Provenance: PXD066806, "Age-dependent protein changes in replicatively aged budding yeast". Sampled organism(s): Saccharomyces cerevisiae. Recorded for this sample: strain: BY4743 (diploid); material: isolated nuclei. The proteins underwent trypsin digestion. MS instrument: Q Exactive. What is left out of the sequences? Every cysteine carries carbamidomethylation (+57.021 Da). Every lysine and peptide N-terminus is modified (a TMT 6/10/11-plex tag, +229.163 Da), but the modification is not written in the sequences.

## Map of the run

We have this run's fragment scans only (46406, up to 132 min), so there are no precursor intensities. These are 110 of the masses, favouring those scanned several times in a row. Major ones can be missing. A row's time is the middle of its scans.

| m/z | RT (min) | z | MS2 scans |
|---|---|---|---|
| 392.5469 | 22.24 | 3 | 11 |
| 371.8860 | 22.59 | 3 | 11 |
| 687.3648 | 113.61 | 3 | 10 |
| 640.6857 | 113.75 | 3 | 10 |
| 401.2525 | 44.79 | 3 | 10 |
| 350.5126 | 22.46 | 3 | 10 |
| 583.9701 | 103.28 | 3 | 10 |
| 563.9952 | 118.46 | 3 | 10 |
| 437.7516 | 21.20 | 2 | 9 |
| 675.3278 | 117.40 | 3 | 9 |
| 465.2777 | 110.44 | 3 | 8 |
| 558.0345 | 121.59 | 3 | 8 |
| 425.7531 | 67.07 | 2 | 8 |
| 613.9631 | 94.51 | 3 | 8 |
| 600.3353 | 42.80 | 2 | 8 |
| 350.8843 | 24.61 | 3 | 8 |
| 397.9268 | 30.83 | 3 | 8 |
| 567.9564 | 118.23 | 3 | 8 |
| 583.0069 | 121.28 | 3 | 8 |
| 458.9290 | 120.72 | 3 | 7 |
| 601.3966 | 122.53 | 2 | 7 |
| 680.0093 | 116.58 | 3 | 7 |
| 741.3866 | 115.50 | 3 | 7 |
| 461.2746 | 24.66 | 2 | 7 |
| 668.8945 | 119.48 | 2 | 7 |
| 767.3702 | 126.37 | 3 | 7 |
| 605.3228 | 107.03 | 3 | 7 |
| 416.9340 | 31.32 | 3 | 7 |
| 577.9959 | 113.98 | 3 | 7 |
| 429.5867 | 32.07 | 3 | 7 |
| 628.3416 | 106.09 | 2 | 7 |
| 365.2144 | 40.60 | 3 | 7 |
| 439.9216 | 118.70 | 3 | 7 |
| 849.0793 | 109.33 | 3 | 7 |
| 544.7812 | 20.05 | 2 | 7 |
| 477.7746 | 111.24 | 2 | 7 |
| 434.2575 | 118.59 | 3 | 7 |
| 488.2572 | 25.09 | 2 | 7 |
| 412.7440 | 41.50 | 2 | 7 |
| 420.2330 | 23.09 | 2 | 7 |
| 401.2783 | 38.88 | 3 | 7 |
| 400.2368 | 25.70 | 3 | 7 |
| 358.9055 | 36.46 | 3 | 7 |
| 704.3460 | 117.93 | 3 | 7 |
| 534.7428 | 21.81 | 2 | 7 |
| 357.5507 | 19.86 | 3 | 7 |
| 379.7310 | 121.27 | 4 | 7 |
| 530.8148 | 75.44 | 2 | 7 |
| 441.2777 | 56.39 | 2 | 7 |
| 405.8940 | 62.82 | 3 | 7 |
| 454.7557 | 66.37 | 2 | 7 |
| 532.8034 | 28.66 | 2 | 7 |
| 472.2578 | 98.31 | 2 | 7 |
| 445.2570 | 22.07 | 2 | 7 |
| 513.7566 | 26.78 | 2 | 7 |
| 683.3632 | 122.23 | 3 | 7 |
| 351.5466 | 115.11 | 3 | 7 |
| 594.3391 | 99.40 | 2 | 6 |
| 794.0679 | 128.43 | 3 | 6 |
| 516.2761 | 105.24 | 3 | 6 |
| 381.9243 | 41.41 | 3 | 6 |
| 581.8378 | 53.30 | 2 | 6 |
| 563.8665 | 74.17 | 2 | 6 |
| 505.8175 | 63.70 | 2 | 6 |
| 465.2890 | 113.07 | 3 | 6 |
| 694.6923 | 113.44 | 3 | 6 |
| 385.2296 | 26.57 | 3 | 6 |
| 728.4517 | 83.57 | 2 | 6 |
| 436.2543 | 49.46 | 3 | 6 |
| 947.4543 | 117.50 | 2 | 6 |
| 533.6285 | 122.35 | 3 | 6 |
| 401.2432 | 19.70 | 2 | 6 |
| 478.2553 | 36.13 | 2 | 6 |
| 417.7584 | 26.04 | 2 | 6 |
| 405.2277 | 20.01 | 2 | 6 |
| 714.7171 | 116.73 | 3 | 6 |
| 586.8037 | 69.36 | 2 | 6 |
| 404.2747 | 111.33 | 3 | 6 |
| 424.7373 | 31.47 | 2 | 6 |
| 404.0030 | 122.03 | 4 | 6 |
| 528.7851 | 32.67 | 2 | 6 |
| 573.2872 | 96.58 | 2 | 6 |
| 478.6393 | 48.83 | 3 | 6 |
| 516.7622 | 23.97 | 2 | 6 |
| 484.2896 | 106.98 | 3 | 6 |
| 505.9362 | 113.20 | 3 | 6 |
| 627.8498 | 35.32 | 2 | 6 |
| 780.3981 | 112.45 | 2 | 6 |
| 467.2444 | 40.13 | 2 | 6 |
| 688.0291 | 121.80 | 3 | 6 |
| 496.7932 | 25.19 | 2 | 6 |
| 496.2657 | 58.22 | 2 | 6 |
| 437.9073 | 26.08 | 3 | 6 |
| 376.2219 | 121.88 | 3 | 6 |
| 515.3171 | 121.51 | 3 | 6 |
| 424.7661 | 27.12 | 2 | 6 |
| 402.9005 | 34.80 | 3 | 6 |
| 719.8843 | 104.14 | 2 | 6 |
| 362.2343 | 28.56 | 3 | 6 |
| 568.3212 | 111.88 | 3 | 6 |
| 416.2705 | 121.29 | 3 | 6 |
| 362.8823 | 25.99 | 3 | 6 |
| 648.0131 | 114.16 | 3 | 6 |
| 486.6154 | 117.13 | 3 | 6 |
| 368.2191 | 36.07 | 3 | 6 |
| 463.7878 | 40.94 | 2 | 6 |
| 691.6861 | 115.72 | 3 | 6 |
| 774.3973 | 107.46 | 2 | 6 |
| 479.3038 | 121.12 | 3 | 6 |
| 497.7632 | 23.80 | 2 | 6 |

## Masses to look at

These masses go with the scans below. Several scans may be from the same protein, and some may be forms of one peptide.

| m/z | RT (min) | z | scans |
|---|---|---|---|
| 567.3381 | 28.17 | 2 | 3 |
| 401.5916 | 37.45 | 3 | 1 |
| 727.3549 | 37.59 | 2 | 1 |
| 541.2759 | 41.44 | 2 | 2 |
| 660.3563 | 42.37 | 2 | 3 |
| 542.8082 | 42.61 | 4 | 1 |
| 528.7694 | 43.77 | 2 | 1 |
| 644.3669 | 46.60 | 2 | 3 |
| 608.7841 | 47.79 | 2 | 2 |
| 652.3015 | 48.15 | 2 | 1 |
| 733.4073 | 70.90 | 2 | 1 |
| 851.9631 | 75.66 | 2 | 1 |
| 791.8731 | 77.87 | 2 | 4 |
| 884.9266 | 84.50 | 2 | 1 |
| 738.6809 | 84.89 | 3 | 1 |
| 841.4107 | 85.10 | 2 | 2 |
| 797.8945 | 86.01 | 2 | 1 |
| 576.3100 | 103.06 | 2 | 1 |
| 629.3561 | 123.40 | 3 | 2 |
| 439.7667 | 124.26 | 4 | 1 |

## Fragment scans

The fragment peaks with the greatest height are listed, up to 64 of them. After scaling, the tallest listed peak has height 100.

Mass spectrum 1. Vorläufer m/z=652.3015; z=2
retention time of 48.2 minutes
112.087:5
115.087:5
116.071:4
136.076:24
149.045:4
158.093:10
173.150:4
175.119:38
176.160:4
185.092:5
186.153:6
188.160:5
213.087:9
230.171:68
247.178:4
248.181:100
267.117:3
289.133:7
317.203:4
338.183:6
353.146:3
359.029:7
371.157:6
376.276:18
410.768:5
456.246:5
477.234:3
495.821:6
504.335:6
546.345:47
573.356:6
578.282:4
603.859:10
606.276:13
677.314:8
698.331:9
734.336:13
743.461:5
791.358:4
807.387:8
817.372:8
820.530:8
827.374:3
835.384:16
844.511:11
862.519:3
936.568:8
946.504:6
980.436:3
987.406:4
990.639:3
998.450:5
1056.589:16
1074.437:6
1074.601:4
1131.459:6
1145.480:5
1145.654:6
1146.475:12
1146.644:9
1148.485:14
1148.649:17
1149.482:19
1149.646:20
Possible identities:
1) SCEAGTYMR [secure]
What each peak is: 175.119: y1; 698.331: y6; 827.374: y7; 987.406: y8; 317.203: b1; 477.234: b2; 606.276: b3; 677.314: b4; 734.336: b5; 835.384: b6; 998.450: b7; 158.093: y1-NH3; 289.133: y2-NH3; 817.372: b6-H2O; 980.436: b7-H2O; 578.282: a3; 807.387: a6; 112.087: immonium R-NH3; 136.076: immonium Y; 230.171: tag ion

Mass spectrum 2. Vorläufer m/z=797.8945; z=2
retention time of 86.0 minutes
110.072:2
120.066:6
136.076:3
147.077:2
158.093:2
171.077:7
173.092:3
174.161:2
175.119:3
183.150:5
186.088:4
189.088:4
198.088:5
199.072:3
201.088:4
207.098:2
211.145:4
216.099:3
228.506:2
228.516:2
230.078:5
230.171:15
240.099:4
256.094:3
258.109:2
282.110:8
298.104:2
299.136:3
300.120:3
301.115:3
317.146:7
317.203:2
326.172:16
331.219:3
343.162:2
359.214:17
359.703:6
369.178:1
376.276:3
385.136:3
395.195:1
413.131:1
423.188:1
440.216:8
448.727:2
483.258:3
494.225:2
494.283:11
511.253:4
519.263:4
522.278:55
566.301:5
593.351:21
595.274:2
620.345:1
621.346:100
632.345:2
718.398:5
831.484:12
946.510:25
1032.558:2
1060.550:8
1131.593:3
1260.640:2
Possible identities:
1) EYVPLDNAEQST [secure]
What each peak is: 120.066: y1; 207.098: y2; 359.214: b1; 522.278: b2; 621.346: b3; 718.398: b4; 831.484: b5; 946.510: b6; 1060.550: b7; 1131.593: b8; 1260.640: b9; 189.088: y2-H2O; 317.146: y3-H2O; 331.219: a1; 494.283: a2; 593.351: a3; 1032.558: a7; 158.093: int. NA-CO; 173.092: int. AE-CO; 183.150: int. PL-CO; 186.088: int. NA; 198.088: int. QS-H2O; 201.088: int. AE; 211.145: int. PL; 216.099: int. QS; 230.078: int. DN; 240.099: int. EQ-H2O; 258.109: int. EQ; 301.115: int. DNA; 326.172: int. PLD; 343.162: int. LDN; 440.216: int. PLDN; 511.253: int. PLDNA; 136.076: immonium Y; 230.171: tag ion

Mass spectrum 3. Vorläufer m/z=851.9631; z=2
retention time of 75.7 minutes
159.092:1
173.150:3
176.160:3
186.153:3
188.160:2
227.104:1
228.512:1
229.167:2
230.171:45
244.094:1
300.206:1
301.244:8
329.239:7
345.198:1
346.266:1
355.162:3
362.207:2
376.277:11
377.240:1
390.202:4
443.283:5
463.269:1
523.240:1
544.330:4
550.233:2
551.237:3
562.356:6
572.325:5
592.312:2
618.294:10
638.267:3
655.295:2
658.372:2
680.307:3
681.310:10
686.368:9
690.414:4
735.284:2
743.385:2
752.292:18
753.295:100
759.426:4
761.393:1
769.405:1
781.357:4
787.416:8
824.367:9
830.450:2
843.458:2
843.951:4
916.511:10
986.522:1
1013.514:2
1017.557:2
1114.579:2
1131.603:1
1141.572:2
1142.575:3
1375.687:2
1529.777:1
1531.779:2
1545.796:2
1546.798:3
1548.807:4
Possible identities:
1) VNENTPEQWK [secure]
What each peak is: 376.277: y1; 562.356: y2; 690.414: y3; 916.511: y5; 1017.557: y6; 1131.603: y7; 329.239: b1; 443.283: b2; 572.325: b3; 686.368: b4; 787.416: b5; 1013.514: b7; 1141.572: b8; 1114.579: y7-NH3; 769.405: b5-H2O; 301.244: a1; 544.330: a3; 658.372: a4; 759.426: a5; 843.458: prec-NH3++; 355.162: int. PEQ; 159.092: immonium W; 230.171: tag ion

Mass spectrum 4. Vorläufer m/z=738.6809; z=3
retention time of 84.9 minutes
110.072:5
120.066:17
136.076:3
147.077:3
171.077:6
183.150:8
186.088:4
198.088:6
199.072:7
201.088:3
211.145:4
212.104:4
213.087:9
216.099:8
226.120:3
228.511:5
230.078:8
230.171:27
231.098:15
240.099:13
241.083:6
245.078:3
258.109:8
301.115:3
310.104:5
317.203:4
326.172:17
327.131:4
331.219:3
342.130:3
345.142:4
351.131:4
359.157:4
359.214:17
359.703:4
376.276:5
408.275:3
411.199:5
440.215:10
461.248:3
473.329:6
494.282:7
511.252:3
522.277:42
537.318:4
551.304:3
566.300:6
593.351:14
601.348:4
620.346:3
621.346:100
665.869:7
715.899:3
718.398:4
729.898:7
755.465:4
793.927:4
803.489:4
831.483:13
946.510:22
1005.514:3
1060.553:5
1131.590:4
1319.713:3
Against scan 2, this peptide measures about 619.25 Da heavier. Shared peaks include that scan's b2, b3, b4, b5, b6, b7, b8 and y1.
Possible identities:
1) EYVPLDNAEQSTSSSQET [secure]
What each peak is: 120.066: y1; 359.214: b1; 522.277: b2; 621.346: b3; 718.398: b4; 831.483: b5; 946.510: b6; 1060.553: b7; 1131.590: b8; 231.098: y2-H2O; 359.157: y3-H2O; 331.219: a1; 494.282: a2; 593.351: a3; 803.489: a5; 183.150: int. PL-CO; 186.088: int. NA; 198.088: int. QS-H2O; 201.088: int. AE; 211.145: int. PL; 216.099: int. QS; 230.078: int. DN; 240.099: int. EQ-H2O; 258.109: int. EQ; 301.115: int. DNA; 326.172: int. PLD; 327.131: int. EQS-H2O; 345.142: int. EQS; 440.215: int. PLDN; 511.252: int. PLDNA; 136.076: immonium Y; 230.171: tag ion

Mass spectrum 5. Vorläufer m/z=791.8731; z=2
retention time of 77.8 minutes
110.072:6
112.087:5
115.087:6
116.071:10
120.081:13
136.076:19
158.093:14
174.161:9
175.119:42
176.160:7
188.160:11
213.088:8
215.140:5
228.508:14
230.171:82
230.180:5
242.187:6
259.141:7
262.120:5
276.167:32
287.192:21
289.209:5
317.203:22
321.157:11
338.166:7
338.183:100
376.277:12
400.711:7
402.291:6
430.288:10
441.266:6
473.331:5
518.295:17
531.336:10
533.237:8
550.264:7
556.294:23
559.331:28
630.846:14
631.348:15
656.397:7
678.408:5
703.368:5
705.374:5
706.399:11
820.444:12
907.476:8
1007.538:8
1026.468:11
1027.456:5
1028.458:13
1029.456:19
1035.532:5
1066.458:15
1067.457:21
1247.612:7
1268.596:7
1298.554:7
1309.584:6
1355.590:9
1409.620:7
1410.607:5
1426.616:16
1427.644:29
Possible identities:
1) GPGDFSCDLETR [secure]
What each peak is: 175.119: y1; 276.167: y2; 518.295: y4; 1027.456: y8; 287.192: b1; 441.266: b3; 556.294: b4; 703.368: b5; 158.093: y1-NH3; 259.141: y2-NH3; 112.087: immonium R-NH3; 120.081: immonium F; 230.171: tag ion

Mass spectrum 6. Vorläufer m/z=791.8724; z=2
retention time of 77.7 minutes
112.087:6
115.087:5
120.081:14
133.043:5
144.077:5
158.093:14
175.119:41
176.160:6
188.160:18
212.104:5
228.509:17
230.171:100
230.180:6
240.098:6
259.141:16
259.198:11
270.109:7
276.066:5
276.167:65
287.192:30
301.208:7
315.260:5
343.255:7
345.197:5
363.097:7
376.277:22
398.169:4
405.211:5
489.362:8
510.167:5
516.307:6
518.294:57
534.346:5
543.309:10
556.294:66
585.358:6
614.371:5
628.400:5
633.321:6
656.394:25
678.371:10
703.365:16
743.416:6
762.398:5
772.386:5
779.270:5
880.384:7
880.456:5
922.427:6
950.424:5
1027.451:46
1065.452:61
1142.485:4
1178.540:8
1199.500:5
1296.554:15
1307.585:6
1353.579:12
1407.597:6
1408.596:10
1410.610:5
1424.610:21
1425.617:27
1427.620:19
The same precursor as scan 5 and at about the same time. The peaks in common include that scan's b1, b4, b5, y1, y2, y4 and y8.
Possible identities:
1) GPGDFSCDLETR [secure]
What each peak is: 175.119: y1; 276.167: y2; 405.211: y3; 518.294: y4; 633.321: y5; 880.384: y7; 1027.451: y8; 1142.485: y9; 1199.500: y10; 1296.554: y11; 287.192: b1; 556.294: b4; 703.365: b5; 950.424: b7; 1065.452: b8; 1178.540: b9; 1307.585: b10; 158.093: y1-NH3; 259.141: y2-NH3; 772.386: b6-H2O; 259.198: a1; 922.427: a7; 270.109: int. PGD; 276.066: int. CD; 363.097: int. SCD; 510.167: int. DFSC; 112.087: immonium R-NH3; 120.081: immonium F; 133.043: immonium C(cam); 230.171: tag ion

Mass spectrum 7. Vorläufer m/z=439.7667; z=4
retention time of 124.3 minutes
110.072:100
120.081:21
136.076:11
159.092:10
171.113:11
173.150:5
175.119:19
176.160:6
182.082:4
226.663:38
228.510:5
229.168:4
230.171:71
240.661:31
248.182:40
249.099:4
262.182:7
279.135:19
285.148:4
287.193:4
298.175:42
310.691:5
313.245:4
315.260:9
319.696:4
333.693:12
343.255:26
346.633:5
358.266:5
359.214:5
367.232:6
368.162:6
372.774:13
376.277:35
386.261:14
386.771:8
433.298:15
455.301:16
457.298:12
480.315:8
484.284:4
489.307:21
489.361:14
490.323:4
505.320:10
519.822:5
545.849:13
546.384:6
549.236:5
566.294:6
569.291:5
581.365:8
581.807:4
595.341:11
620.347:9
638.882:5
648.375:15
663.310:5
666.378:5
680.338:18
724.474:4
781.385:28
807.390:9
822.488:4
Possible identities:
1) LHDALKDEK [secure]
What each peak is: 376.277: y1; 505.320: y2; 620.347: y3; 489.307: y4++; 545.849: y5++; 581.365: y6++; 638.882: y7++; 343.255: b1; 480.315: b2; 240.661: b2++; 595.341: b3; 298.175: b3++; 666.378: b4; 333.693: b4++; 358.266: y1-H2O; 648.375: b4-H2O; 315.260: a1; 110.072: immonium H; 230.171: tag ion

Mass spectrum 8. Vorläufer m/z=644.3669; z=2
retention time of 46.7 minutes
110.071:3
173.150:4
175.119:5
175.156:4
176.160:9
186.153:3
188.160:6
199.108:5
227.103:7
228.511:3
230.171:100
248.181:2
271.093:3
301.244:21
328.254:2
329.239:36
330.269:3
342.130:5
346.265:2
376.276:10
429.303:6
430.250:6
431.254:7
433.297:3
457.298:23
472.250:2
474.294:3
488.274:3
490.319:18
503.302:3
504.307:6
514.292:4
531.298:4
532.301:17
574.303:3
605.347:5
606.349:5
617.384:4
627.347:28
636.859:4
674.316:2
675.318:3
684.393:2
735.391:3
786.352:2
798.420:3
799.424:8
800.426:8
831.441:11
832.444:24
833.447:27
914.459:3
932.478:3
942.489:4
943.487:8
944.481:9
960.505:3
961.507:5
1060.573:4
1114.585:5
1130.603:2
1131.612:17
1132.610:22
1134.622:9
Possible identities:
1) VQPEDNK [probable]
What each peak is: 376.276: y1; 490.319: y2; 605.347: y3; 831.441: y5; 329.239: b1; 457.298: b2; 798.420: b5; 301.244: a1; 429.303: a2; 342.130: int. PED; 230.171: tag ion

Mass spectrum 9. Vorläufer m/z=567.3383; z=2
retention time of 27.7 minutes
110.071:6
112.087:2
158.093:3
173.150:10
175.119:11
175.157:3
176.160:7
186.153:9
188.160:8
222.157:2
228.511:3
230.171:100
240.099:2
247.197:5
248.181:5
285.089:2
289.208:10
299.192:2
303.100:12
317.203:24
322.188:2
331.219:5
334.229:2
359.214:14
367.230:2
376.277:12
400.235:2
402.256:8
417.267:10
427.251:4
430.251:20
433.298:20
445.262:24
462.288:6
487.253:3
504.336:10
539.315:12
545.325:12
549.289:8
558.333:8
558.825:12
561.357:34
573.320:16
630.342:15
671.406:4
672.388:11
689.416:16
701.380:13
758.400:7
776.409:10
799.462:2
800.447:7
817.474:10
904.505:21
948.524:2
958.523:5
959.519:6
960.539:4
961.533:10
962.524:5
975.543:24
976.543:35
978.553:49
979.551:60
Possible identities:
1) SQQGAGK [secure]
What each peak is: 376.277: y1; 433.298: y2; 504.336: y3; 561.357: y4; 689.416: y5; 817.474: y6; 317.203: b1; 445.262: b2; 573.320: b3; 630.342: b4; 701.380: b5; 758.400: b6; 672.388: y5-NH3; 800.447: y6-NH3; 427.251: b2-H2O; 289.208: a1; 417.267: a2; 545.325: a3; 558.333: prec-H2O++; 558.825: prec-NH3++; 230.171: tag ion

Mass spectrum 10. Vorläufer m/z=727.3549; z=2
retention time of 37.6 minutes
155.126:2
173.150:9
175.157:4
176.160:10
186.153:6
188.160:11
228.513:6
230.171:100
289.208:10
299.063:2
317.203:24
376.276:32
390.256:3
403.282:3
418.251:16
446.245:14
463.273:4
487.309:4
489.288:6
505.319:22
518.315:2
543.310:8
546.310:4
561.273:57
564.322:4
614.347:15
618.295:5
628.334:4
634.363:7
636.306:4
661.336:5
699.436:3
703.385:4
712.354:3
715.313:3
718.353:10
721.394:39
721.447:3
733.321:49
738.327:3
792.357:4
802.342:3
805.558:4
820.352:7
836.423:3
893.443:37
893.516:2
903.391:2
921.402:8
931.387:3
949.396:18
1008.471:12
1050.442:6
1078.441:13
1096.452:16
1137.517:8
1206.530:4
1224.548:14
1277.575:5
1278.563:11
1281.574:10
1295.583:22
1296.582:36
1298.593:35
Possible identities:
1) SEDGDSEEK [secure]
What each peak is: 376.276: y1; 505.319: y2; 634.363: y3; 721.394: y4; 836.423: y5; 893.443: y6; 1008.471: y7; 1137.517: y8; 317.203: b1; 446.245: b2; 561.273: b3; 618.295: b4; 733.321: b5; 820.352: b6; 949.396: b7; 1078.441: b8; 487.309: y2-H2O; 703.385: y4-H2O; 715.313: b5-H2O; 802.342: b6-H2O; 931.387: b7-H2O; 289.208: a1; 418.251: a2; 792.357: a6; 921.402: a7; 1050.442: a8; 718.353: prec-H2O++; 230.171: tag ion

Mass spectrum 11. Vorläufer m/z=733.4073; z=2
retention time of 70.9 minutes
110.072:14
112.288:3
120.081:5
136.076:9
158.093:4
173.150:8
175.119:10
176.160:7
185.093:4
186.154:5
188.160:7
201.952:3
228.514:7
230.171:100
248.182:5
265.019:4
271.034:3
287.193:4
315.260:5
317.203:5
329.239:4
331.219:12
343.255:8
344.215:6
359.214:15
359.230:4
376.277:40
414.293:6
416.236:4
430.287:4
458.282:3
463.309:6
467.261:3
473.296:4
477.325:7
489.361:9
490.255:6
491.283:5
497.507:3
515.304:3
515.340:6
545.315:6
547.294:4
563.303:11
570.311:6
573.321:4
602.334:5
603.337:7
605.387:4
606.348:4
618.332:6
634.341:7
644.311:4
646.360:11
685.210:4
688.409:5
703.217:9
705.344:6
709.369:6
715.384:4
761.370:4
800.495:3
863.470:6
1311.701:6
Possible identities: no peptide assigned

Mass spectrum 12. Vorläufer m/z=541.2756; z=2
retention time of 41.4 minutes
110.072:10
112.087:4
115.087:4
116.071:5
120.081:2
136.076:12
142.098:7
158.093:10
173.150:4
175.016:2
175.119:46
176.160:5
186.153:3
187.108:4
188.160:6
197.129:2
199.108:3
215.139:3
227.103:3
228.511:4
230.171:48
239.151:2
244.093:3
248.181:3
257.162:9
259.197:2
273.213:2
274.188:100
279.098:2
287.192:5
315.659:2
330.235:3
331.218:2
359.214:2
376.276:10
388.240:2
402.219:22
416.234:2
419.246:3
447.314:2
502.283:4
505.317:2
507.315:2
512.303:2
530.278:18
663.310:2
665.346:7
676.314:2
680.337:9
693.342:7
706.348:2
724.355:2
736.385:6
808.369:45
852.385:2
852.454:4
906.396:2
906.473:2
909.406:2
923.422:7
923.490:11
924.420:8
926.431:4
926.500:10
Possible identities:
1) GDQYDVR [favoured]
What each peak is: 175.119: y1; 274.188: y2; 680.337: y5; 287.192: b1; 402.219: b2; 530.278: b3; 693.342: b4; 808.369: b5; 158.093: y1-NH3; 257.162: y2-NH3; 663.310: y5-NH3; 676.314: b4-NH3; 259.197: a1; 502.283: a3; 665.346: a4; 244.093: int. DQ; 279.098: int. YD; 112.087: immonium R-NH3; 136.076: immonium Y; 230.171: tag ion

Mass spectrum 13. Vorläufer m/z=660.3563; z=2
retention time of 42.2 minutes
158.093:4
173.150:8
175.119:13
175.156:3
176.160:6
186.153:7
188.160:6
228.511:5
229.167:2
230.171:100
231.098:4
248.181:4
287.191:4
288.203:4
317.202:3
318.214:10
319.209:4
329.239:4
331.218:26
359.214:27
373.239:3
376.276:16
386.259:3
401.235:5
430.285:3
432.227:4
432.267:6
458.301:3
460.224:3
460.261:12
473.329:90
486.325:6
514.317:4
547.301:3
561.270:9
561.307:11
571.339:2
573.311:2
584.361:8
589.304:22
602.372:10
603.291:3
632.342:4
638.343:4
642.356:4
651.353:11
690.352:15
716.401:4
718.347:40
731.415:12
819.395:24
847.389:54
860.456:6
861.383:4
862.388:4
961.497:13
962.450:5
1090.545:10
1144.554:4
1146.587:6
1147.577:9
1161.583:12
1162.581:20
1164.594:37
Possible identities:
1) ETEEEPK [secure]
What each peak is: 376.276: y1; 473.329: y2; 602.372: y3; 731.415: y4; 860.456: y5; 961.497: y6; 359.214: b1; 460.261: b2; 589.304: b3; 718.347: b4; 847.389: b5; 584.361: y3-H2O; 331.218: a1; 432.267: a2; 561.307: a3; 690.352: a4; 819.395: a5; 651.353: prec-H2O++; 231.098: int. TE; 230.171: tag ion

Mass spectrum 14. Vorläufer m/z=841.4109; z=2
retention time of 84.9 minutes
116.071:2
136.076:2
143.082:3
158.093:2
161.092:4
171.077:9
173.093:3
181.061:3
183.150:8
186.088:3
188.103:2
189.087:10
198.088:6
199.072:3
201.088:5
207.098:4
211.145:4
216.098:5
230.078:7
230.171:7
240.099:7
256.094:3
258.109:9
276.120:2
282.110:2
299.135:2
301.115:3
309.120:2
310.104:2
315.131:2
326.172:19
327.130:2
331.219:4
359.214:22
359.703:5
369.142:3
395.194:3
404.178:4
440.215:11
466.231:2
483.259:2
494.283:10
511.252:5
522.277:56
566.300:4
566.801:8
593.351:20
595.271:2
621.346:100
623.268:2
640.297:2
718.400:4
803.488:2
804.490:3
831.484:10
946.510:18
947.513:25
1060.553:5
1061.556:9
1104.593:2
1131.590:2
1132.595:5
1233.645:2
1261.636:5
Against scan 2, this peptide measures about 87.03 Da heavier. The peaks in common include that scan's b1, b2, b3, b4, b5, b6, b7 and b8. Moved by the same mass: that scan's y1 to 207.098 (y2 here).
Possible identities:
1) EYVPLDNAEQSTS [secure]
What each peak is: 207.098: y2; 359.214: b1; 522.277: b2; 621.346: b3; 718.400: b4; 831.484: b5; 946.510: b6; 1060.553: b7; 1131.590: b8; 189.087: y2-H2O; 276.120: y3-H2O; 404.178: y4-H2O; 331.219: a1; 494.283: a2; 593.351: a3; 803.488: a5; 158.093: int. NA-CO; 173.093: int. AE-CO; 183.150: int. PL-CO; 186.088: int. NA; 188.103: int. QS-CO; 198.088: int. QS-H2O; 201.088: int. AE; 211.145: int. PL; 216.098: int. QS; 230.078: int. DN; 240.099: int. EQ-H2O; 258.109: int. EQ; 301.115: int. DNA; 315.131: int. NAE; 326.172: int. PLD; 440.215: int. PLDN; 511.252: int. PLDNA; 640.297: int. PLDNAE; 136.076: immonium Y; 230.171: tag ion

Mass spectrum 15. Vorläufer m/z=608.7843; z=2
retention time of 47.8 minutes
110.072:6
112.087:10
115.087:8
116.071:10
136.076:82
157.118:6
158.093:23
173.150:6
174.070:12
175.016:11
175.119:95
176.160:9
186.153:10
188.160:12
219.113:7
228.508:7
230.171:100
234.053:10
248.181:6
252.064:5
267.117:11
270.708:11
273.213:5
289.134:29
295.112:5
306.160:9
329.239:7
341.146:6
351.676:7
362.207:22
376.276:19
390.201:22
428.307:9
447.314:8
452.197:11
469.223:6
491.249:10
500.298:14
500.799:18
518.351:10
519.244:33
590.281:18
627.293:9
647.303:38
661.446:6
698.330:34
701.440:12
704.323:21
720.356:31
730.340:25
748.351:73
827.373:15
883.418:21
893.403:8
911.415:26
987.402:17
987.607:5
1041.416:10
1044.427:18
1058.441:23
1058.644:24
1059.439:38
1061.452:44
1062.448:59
Relative to scan 1, the neutral mass is about 87.03 Da lighter. The peaks in common include that scan's y1, y6 and y7. Moved by the same mass: scan 1's b2 to 390.201 (b1 here), b3 to 519.244 (b2 here), b4 to 590.281 (b3 here), b5 to 647.303 (b4 here), b6 to 748.351 (b5 here).
Possible identities:
1) CEAGTYMR [secure]
What each peak is: 175.119: y1; 306.160: y2; 469.223: y3; 627.293: y5; 698.330: y6; 827.373: y7; 390.201: b1; 519.244: b2; 590.281: b3; 647.303: b4; 748.351: b5; 911.415: b6; 158.093: y1-NH3; 289.134: y2-NH3; 452.197: y3-NH3; 730.340: b5-H2O; 893.403: b6-H2O; 362.207: a1; 491.249: a2; 720.356: a5; 883.418: a6; 267.117: int. YM-CO; 295.112: int. YM; 112.087: immonium R-NH3; 136.076: immonium Y; 230.171: tag ion

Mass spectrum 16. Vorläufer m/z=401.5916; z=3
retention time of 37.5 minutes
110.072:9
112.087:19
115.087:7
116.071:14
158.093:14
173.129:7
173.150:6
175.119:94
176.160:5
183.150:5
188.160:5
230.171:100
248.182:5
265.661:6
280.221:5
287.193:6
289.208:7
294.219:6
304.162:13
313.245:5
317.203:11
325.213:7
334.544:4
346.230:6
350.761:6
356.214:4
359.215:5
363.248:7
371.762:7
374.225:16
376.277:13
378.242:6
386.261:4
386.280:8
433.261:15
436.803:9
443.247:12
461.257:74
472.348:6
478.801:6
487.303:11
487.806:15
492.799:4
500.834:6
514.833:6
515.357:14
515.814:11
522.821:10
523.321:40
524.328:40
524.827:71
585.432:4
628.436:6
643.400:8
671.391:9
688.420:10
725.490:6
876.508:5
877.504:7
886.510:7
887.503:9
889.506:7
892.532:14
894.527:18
Possible identities:
1) GSSPLKR [probable]
What each peak is: 175.119: y1; 371.762: y4++; 287.193: b1; 374.225: b2; 461.257: b3; 671.391: b5; 514.833: b6++; 158.093: y1-NH3; 515.357: y2-NH3; 628.436: y3-NH3; 725.490: y4-NH3; 363.248: y4-NH3++; 356.214: b2-H2O; 443.247: b3-H2O; 346.230: a2; 433.261: a3; 643.400: a5; 112.087: immonium R-NH3; 230.171: tag ion

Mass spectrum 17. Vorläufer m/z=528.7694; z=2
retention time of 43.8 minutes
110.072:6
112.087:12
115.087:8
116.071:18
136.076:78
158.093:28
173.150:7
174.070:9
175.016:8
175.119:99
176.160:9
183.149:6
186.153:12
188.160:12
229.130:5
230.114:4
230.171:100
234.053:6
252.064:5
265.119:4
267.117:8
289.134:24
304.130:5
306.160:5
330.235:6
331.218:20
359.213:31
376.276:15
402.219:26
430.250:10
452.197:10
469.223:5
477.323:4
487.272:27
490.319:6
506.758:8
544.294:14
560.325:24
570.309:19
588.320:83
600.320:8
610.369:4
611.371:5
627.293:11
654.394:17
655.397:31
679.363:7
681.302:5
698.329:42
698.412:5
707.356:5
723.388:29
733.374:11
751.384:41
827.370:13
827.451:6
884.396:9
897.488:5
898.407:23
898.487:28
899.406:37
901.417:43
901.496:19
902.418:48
Compared with scan 15, the neutral mass is about 160.03 Da lighter. Recurring here: scan 15's y1, y2, y3, y5 and y6. Moved by the same mass: scan 15's b2 to 359.213 (b1 here), b3 to 430.250 (b2 here), b4 to 487.272 (b3 here), b5 to 588.320 (b4 here), b6 to 751.384 (b5 here).
Possible identities:
1) EAGTYMR [secure]
What each peak is: 175.119: y1; 306.160: y2; 469.223: y3; 627.293: y5; 698.329: y6; 359.213: b1; 430.250: b2; 487.272: b3; 588.320: b4; 751.384: b5; 158.093: y1-NH3; 289.134: y2-NH3; 452.197: y3-NH3; 681.302: y6-NH3; 570.309: b4-H2O; 733.374: b5-H2O; 331.218: a1; 560.325: a4; 723.388: a5; 230.114: int. AGT; 265.119: int. TY; 112.087: immonium R-NH3; 136.076: immonium Y; 230.171: tag ion

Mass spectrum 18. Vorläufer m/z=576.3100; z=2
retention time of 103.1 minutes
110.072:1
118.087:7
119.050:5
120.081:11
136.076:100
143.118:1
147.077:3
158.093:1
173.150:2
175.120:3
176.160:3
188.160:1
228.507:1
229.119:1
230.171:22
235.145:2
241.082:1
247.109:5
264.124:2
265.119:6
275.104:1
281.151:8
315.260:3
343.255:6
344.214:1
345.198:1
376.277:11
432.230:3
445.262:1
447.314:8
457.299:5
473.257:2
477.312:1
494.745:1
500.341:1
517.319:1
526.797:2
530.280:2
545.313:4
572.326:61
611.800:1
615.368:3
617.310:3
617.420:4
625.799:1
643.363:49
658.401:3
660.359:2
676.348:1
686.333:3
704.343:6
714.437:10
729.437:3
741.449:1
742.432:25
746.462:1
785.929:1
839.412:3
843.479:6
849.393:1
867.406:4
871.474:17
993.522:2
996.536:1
Possible identities:
1) LNDAVEYV [secure]
What each peak is: 118.087: y1; 281.151: y2; 343.255: b1; 457.299: b2; 572.326: b3; 643.363: b4; 742.432: b5; 871.474: b6; 315.260: a1; 615.368: a4; 714.437: a5; 843.479: a6; 229.119: int. VE; 136.076: immonium Y; 230.171: tag ion

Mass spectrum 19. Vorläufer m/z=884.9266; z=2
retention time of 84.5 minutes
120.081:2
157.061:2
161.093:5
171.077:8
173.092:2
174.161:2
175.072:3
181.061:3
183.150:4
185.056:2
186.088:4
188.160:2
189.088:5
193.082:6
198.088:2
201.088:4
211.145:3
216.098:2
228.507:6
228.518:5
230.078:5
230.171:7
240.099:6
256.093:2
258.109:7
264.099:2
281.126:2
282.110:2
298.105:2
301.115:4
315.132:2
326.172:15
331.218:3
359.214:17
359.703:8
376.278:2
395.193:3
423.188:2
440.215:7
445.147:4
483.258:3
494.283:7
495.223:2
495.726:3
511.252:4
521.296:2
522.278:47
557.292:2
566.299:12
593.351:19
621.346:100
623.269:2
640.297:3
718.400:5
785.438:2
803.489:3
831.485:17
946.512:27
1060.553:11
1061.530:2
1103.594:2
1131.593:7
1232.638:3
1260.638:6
Compared with scan 14, this peptide measures about 87.03 Da heavier. Shared peaks include scan 14's b1, b2, b3, b4, b5, b6, b7 and b8.
Possible identities:
1) EYVPLDNAEQSTSS [secure]
What each peak is: 193.082: y2; 359.214: b1; 522.278: b2; 621.346: b3; 718.400: b4; 831.485: b5; 946.512: b6; 1060.553: b7; 1131.593: b8; 1260.638: b9; 175.072: y2-H2O; 331.218: a1; 494.283: a2; 593.351: a3; 803.489: a5; 1103.594: a8; 1232.638: a9; 161.093: int. ST-CO; 171.077: int. ST-H2O; 173.092: int. AE-CO; 183.150: int. PL-CO; 186.088: int. NA; 189.088: int. ST; 198.088: int. QS-H2O; 201.088: int. AE; 211.145: int. PL; 216.098: int. QS; 230.078: int. DN; 240.099: int. EQ-H2O; 258.109: int. EQ; 301.115: int. DNA; 315.132: int. NAE; 326.172: int. PLD; 440.215: int. PLDN; 511.252: int. PLDNA; 640.297: int. PLDNAE; 230.171: tag ion

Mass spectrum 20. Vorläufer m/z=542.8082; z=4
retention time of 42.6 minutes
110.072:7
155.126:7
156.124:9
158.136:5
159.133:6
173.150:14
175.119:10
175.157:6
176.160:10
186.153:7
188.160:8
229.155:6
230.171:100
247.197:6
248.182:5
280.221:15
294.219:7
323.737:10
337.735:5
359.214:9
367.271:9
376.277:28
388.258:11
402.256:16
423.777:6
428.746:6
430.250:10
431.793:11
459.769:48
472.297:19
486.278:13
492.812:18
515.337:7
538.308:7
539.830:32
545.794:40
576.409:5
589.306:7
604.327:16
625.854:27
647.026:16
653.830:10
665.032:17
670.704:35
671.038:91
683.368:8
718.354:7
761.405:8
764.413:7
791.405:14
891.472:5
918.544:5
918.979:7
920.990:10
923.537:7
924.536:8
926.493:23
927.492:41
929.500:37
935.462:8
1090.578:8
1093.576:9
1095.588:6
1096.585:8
Possible identities:
1) KSEDGDSEEKK [secure]
What each peak is: 376.277: y1; 367.271: y2++; 431.793: y3++; 539.830: y5++; 625.854: y7++; 683.368: y8++; 791.405: y10++; 294.219: b1++; 337.735: b2++; 402.256: b3++; 459.769: b4++; 1090.578: b6; 545.794: b6++; 589.306: b7++; 653.830: b8++; 718.354: b9++; 538.308: prec-H2O++++; 230.171: tag ion

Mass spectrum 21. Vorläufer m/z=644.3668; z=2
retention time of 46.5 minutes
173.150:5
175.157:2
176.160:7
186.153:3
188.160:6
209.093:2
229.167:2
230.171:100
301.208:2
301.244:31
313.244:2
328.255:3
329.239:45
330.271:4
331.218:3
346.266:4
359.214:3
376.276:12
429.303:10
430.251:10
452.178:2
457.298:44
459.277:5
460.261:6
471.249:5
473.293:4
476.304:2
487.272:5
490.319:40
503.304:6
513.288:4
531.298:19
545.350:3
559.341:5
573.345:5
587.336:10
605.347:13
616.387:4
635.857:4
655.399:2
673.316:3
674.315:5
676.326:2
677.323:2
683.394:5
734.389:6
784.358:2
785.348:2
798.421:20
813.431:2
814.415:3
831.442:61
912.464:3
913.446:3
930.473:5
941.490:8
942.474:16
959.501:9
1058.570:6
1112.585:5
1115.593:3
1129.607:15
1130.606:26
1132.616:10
Same precursor as scan 8 and at about the same time. Shared peaks include scan 8's b1, b2, b5, y1, y2, y3 and y5.
Possible identities:
1) VQPEDNK [secure]
What each peak is: 376.276: y1; 490.319: y2; 605.347: y3; 734.389: y4; 831.442: y5; 959.501: y6; 329.239: b1; 457.298: b2; 683.394: b4; 798.421: b5; 912.464: b6; 473.293: y2-NH3; 587.336: y3-H2O; 813.431: y5-H2O; 814.415: y5-NH3; 941.490: y6-H2O; 942.474: y6-NH3; 471.249: y6-H2O++; 301.244: a1; 429.303: a2; 655.399: a4; 635.857: prec-NH3++; 230.171: tag ion

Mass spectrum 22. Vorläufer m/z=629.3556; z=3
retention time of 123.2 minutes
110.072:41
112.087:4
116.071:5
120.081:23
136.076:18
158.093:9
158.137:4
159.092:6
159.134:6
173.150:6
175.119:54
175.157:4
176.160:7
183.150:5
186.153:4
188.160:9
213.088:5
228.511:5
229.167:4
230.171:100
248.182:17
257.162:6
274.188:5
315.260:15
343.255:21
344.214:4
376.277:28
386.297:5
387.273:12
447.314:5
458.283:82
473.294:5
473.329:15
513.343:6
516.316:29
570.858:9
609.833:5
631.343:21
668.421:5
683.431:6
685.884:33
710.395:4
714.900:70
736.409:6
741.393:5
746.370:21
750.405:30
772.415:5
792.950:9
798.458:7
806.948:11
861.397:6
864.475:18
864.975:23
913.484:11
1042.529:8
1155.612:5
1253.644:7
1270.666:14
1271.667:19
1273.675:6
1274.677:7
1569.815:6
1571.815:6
Possible identities:
1) LDPIKDDDELVR [secure]
What each peak is: 175.119: y1; 274.188: y2; 387.273: y3; 516.316: y4; 631.343: y5; 746.370: y6; 861.397: y7; 609.833: y8++; 714.900: y10++; 772.415: y11++; 343.255: b1; 458.283: b2; 668.421: b4; 513.343: b5++; 570.858: b6++; 685.884: b8++; 750.405: b9++; 806.948: b10++; 158.093: y1-NH3; 257.162: y2-NH3; 741.393: b9-H2O++; 315.260: a1; 213.088: int. DP; 473.294: int. KD; 683.431: int. DPIK; 798.458: int. PIKDD; 913.484: int. PIKDDD; 112.087: immonium R-NH3; 230.171: tag ion

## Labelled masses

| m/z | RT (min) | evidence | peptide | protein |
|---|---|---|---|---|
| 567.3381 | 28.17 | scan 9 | SQQGAGK | CBF5 |
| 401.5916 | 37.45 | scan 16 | GSSPLKR | CBF5 |
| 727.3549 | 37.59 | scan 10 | SEDGDSEEK | CBF5 |
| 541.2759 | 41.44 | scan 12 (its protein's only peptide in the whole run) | GDQYDVR (uncertain) | HIS7, if the peptide is right (rests on one peptide) |
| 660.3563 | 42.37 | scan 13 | ETEEEPK | CBF5 |
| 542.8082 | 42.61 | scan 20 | KSEDGDSEEKK | CBF5 |
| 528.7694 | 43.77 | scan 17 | EAGTYMR | CBF5 |
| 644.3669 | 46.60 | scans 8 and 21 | VQPEDNK | HSP12 |
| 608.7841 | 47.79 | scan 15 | CEAGTYMR | CBF5 |
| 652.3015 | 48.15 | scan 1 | SCEAGTYMR | CBF5 |
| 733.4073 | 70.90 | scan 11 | unknown | - |
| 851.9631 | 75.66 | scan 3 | VNENTPEQWK | CBF5 |
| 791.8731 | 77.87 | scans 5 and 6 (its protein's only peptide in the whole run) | GPGDFSCDLETR | ADP1 (rests on one peptide) |
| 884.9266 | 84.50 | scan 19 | EYVPLDNAEQSTSS | CBF5 |
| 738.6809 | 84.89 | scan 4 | EYVPLDNAEQSTSSSQET | CBF5 |
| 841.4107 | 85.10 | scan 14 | EYVPLDNAEQSTS | CBF5 |
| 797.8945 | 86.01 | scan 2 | EYVPLDNAEQST | CBF5 |
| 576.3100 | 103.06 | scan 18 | LNDAVEYV | HSP12 |
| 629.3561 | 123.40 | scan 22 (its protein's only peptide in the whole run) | LDPIKDDDELVR | MET13 (rests on one peptide) |
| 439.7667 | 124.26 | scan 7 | LHDALKDEK | CBF5 |

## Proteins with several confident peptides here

- Scans 1, 2, 3, 4, 7, 9, 10, 13, 14, 15, 16, 17, 19 and 20: 14 peptides of H/ACA ribonucleoprotein complex subunit CBF5 (CBF5, P33322). These scans cover residues 45-51, 115-121, 129-137, 189-197, 374-383, 385-402, 404-410 and 467-477 of its 483 residues.
- Scans 8, 18 and 21: 2 peptides of 12 kDa heat shock protein (HSP12, P22943). These scans cover residues 44-50 and 89-96 of its 109 residues.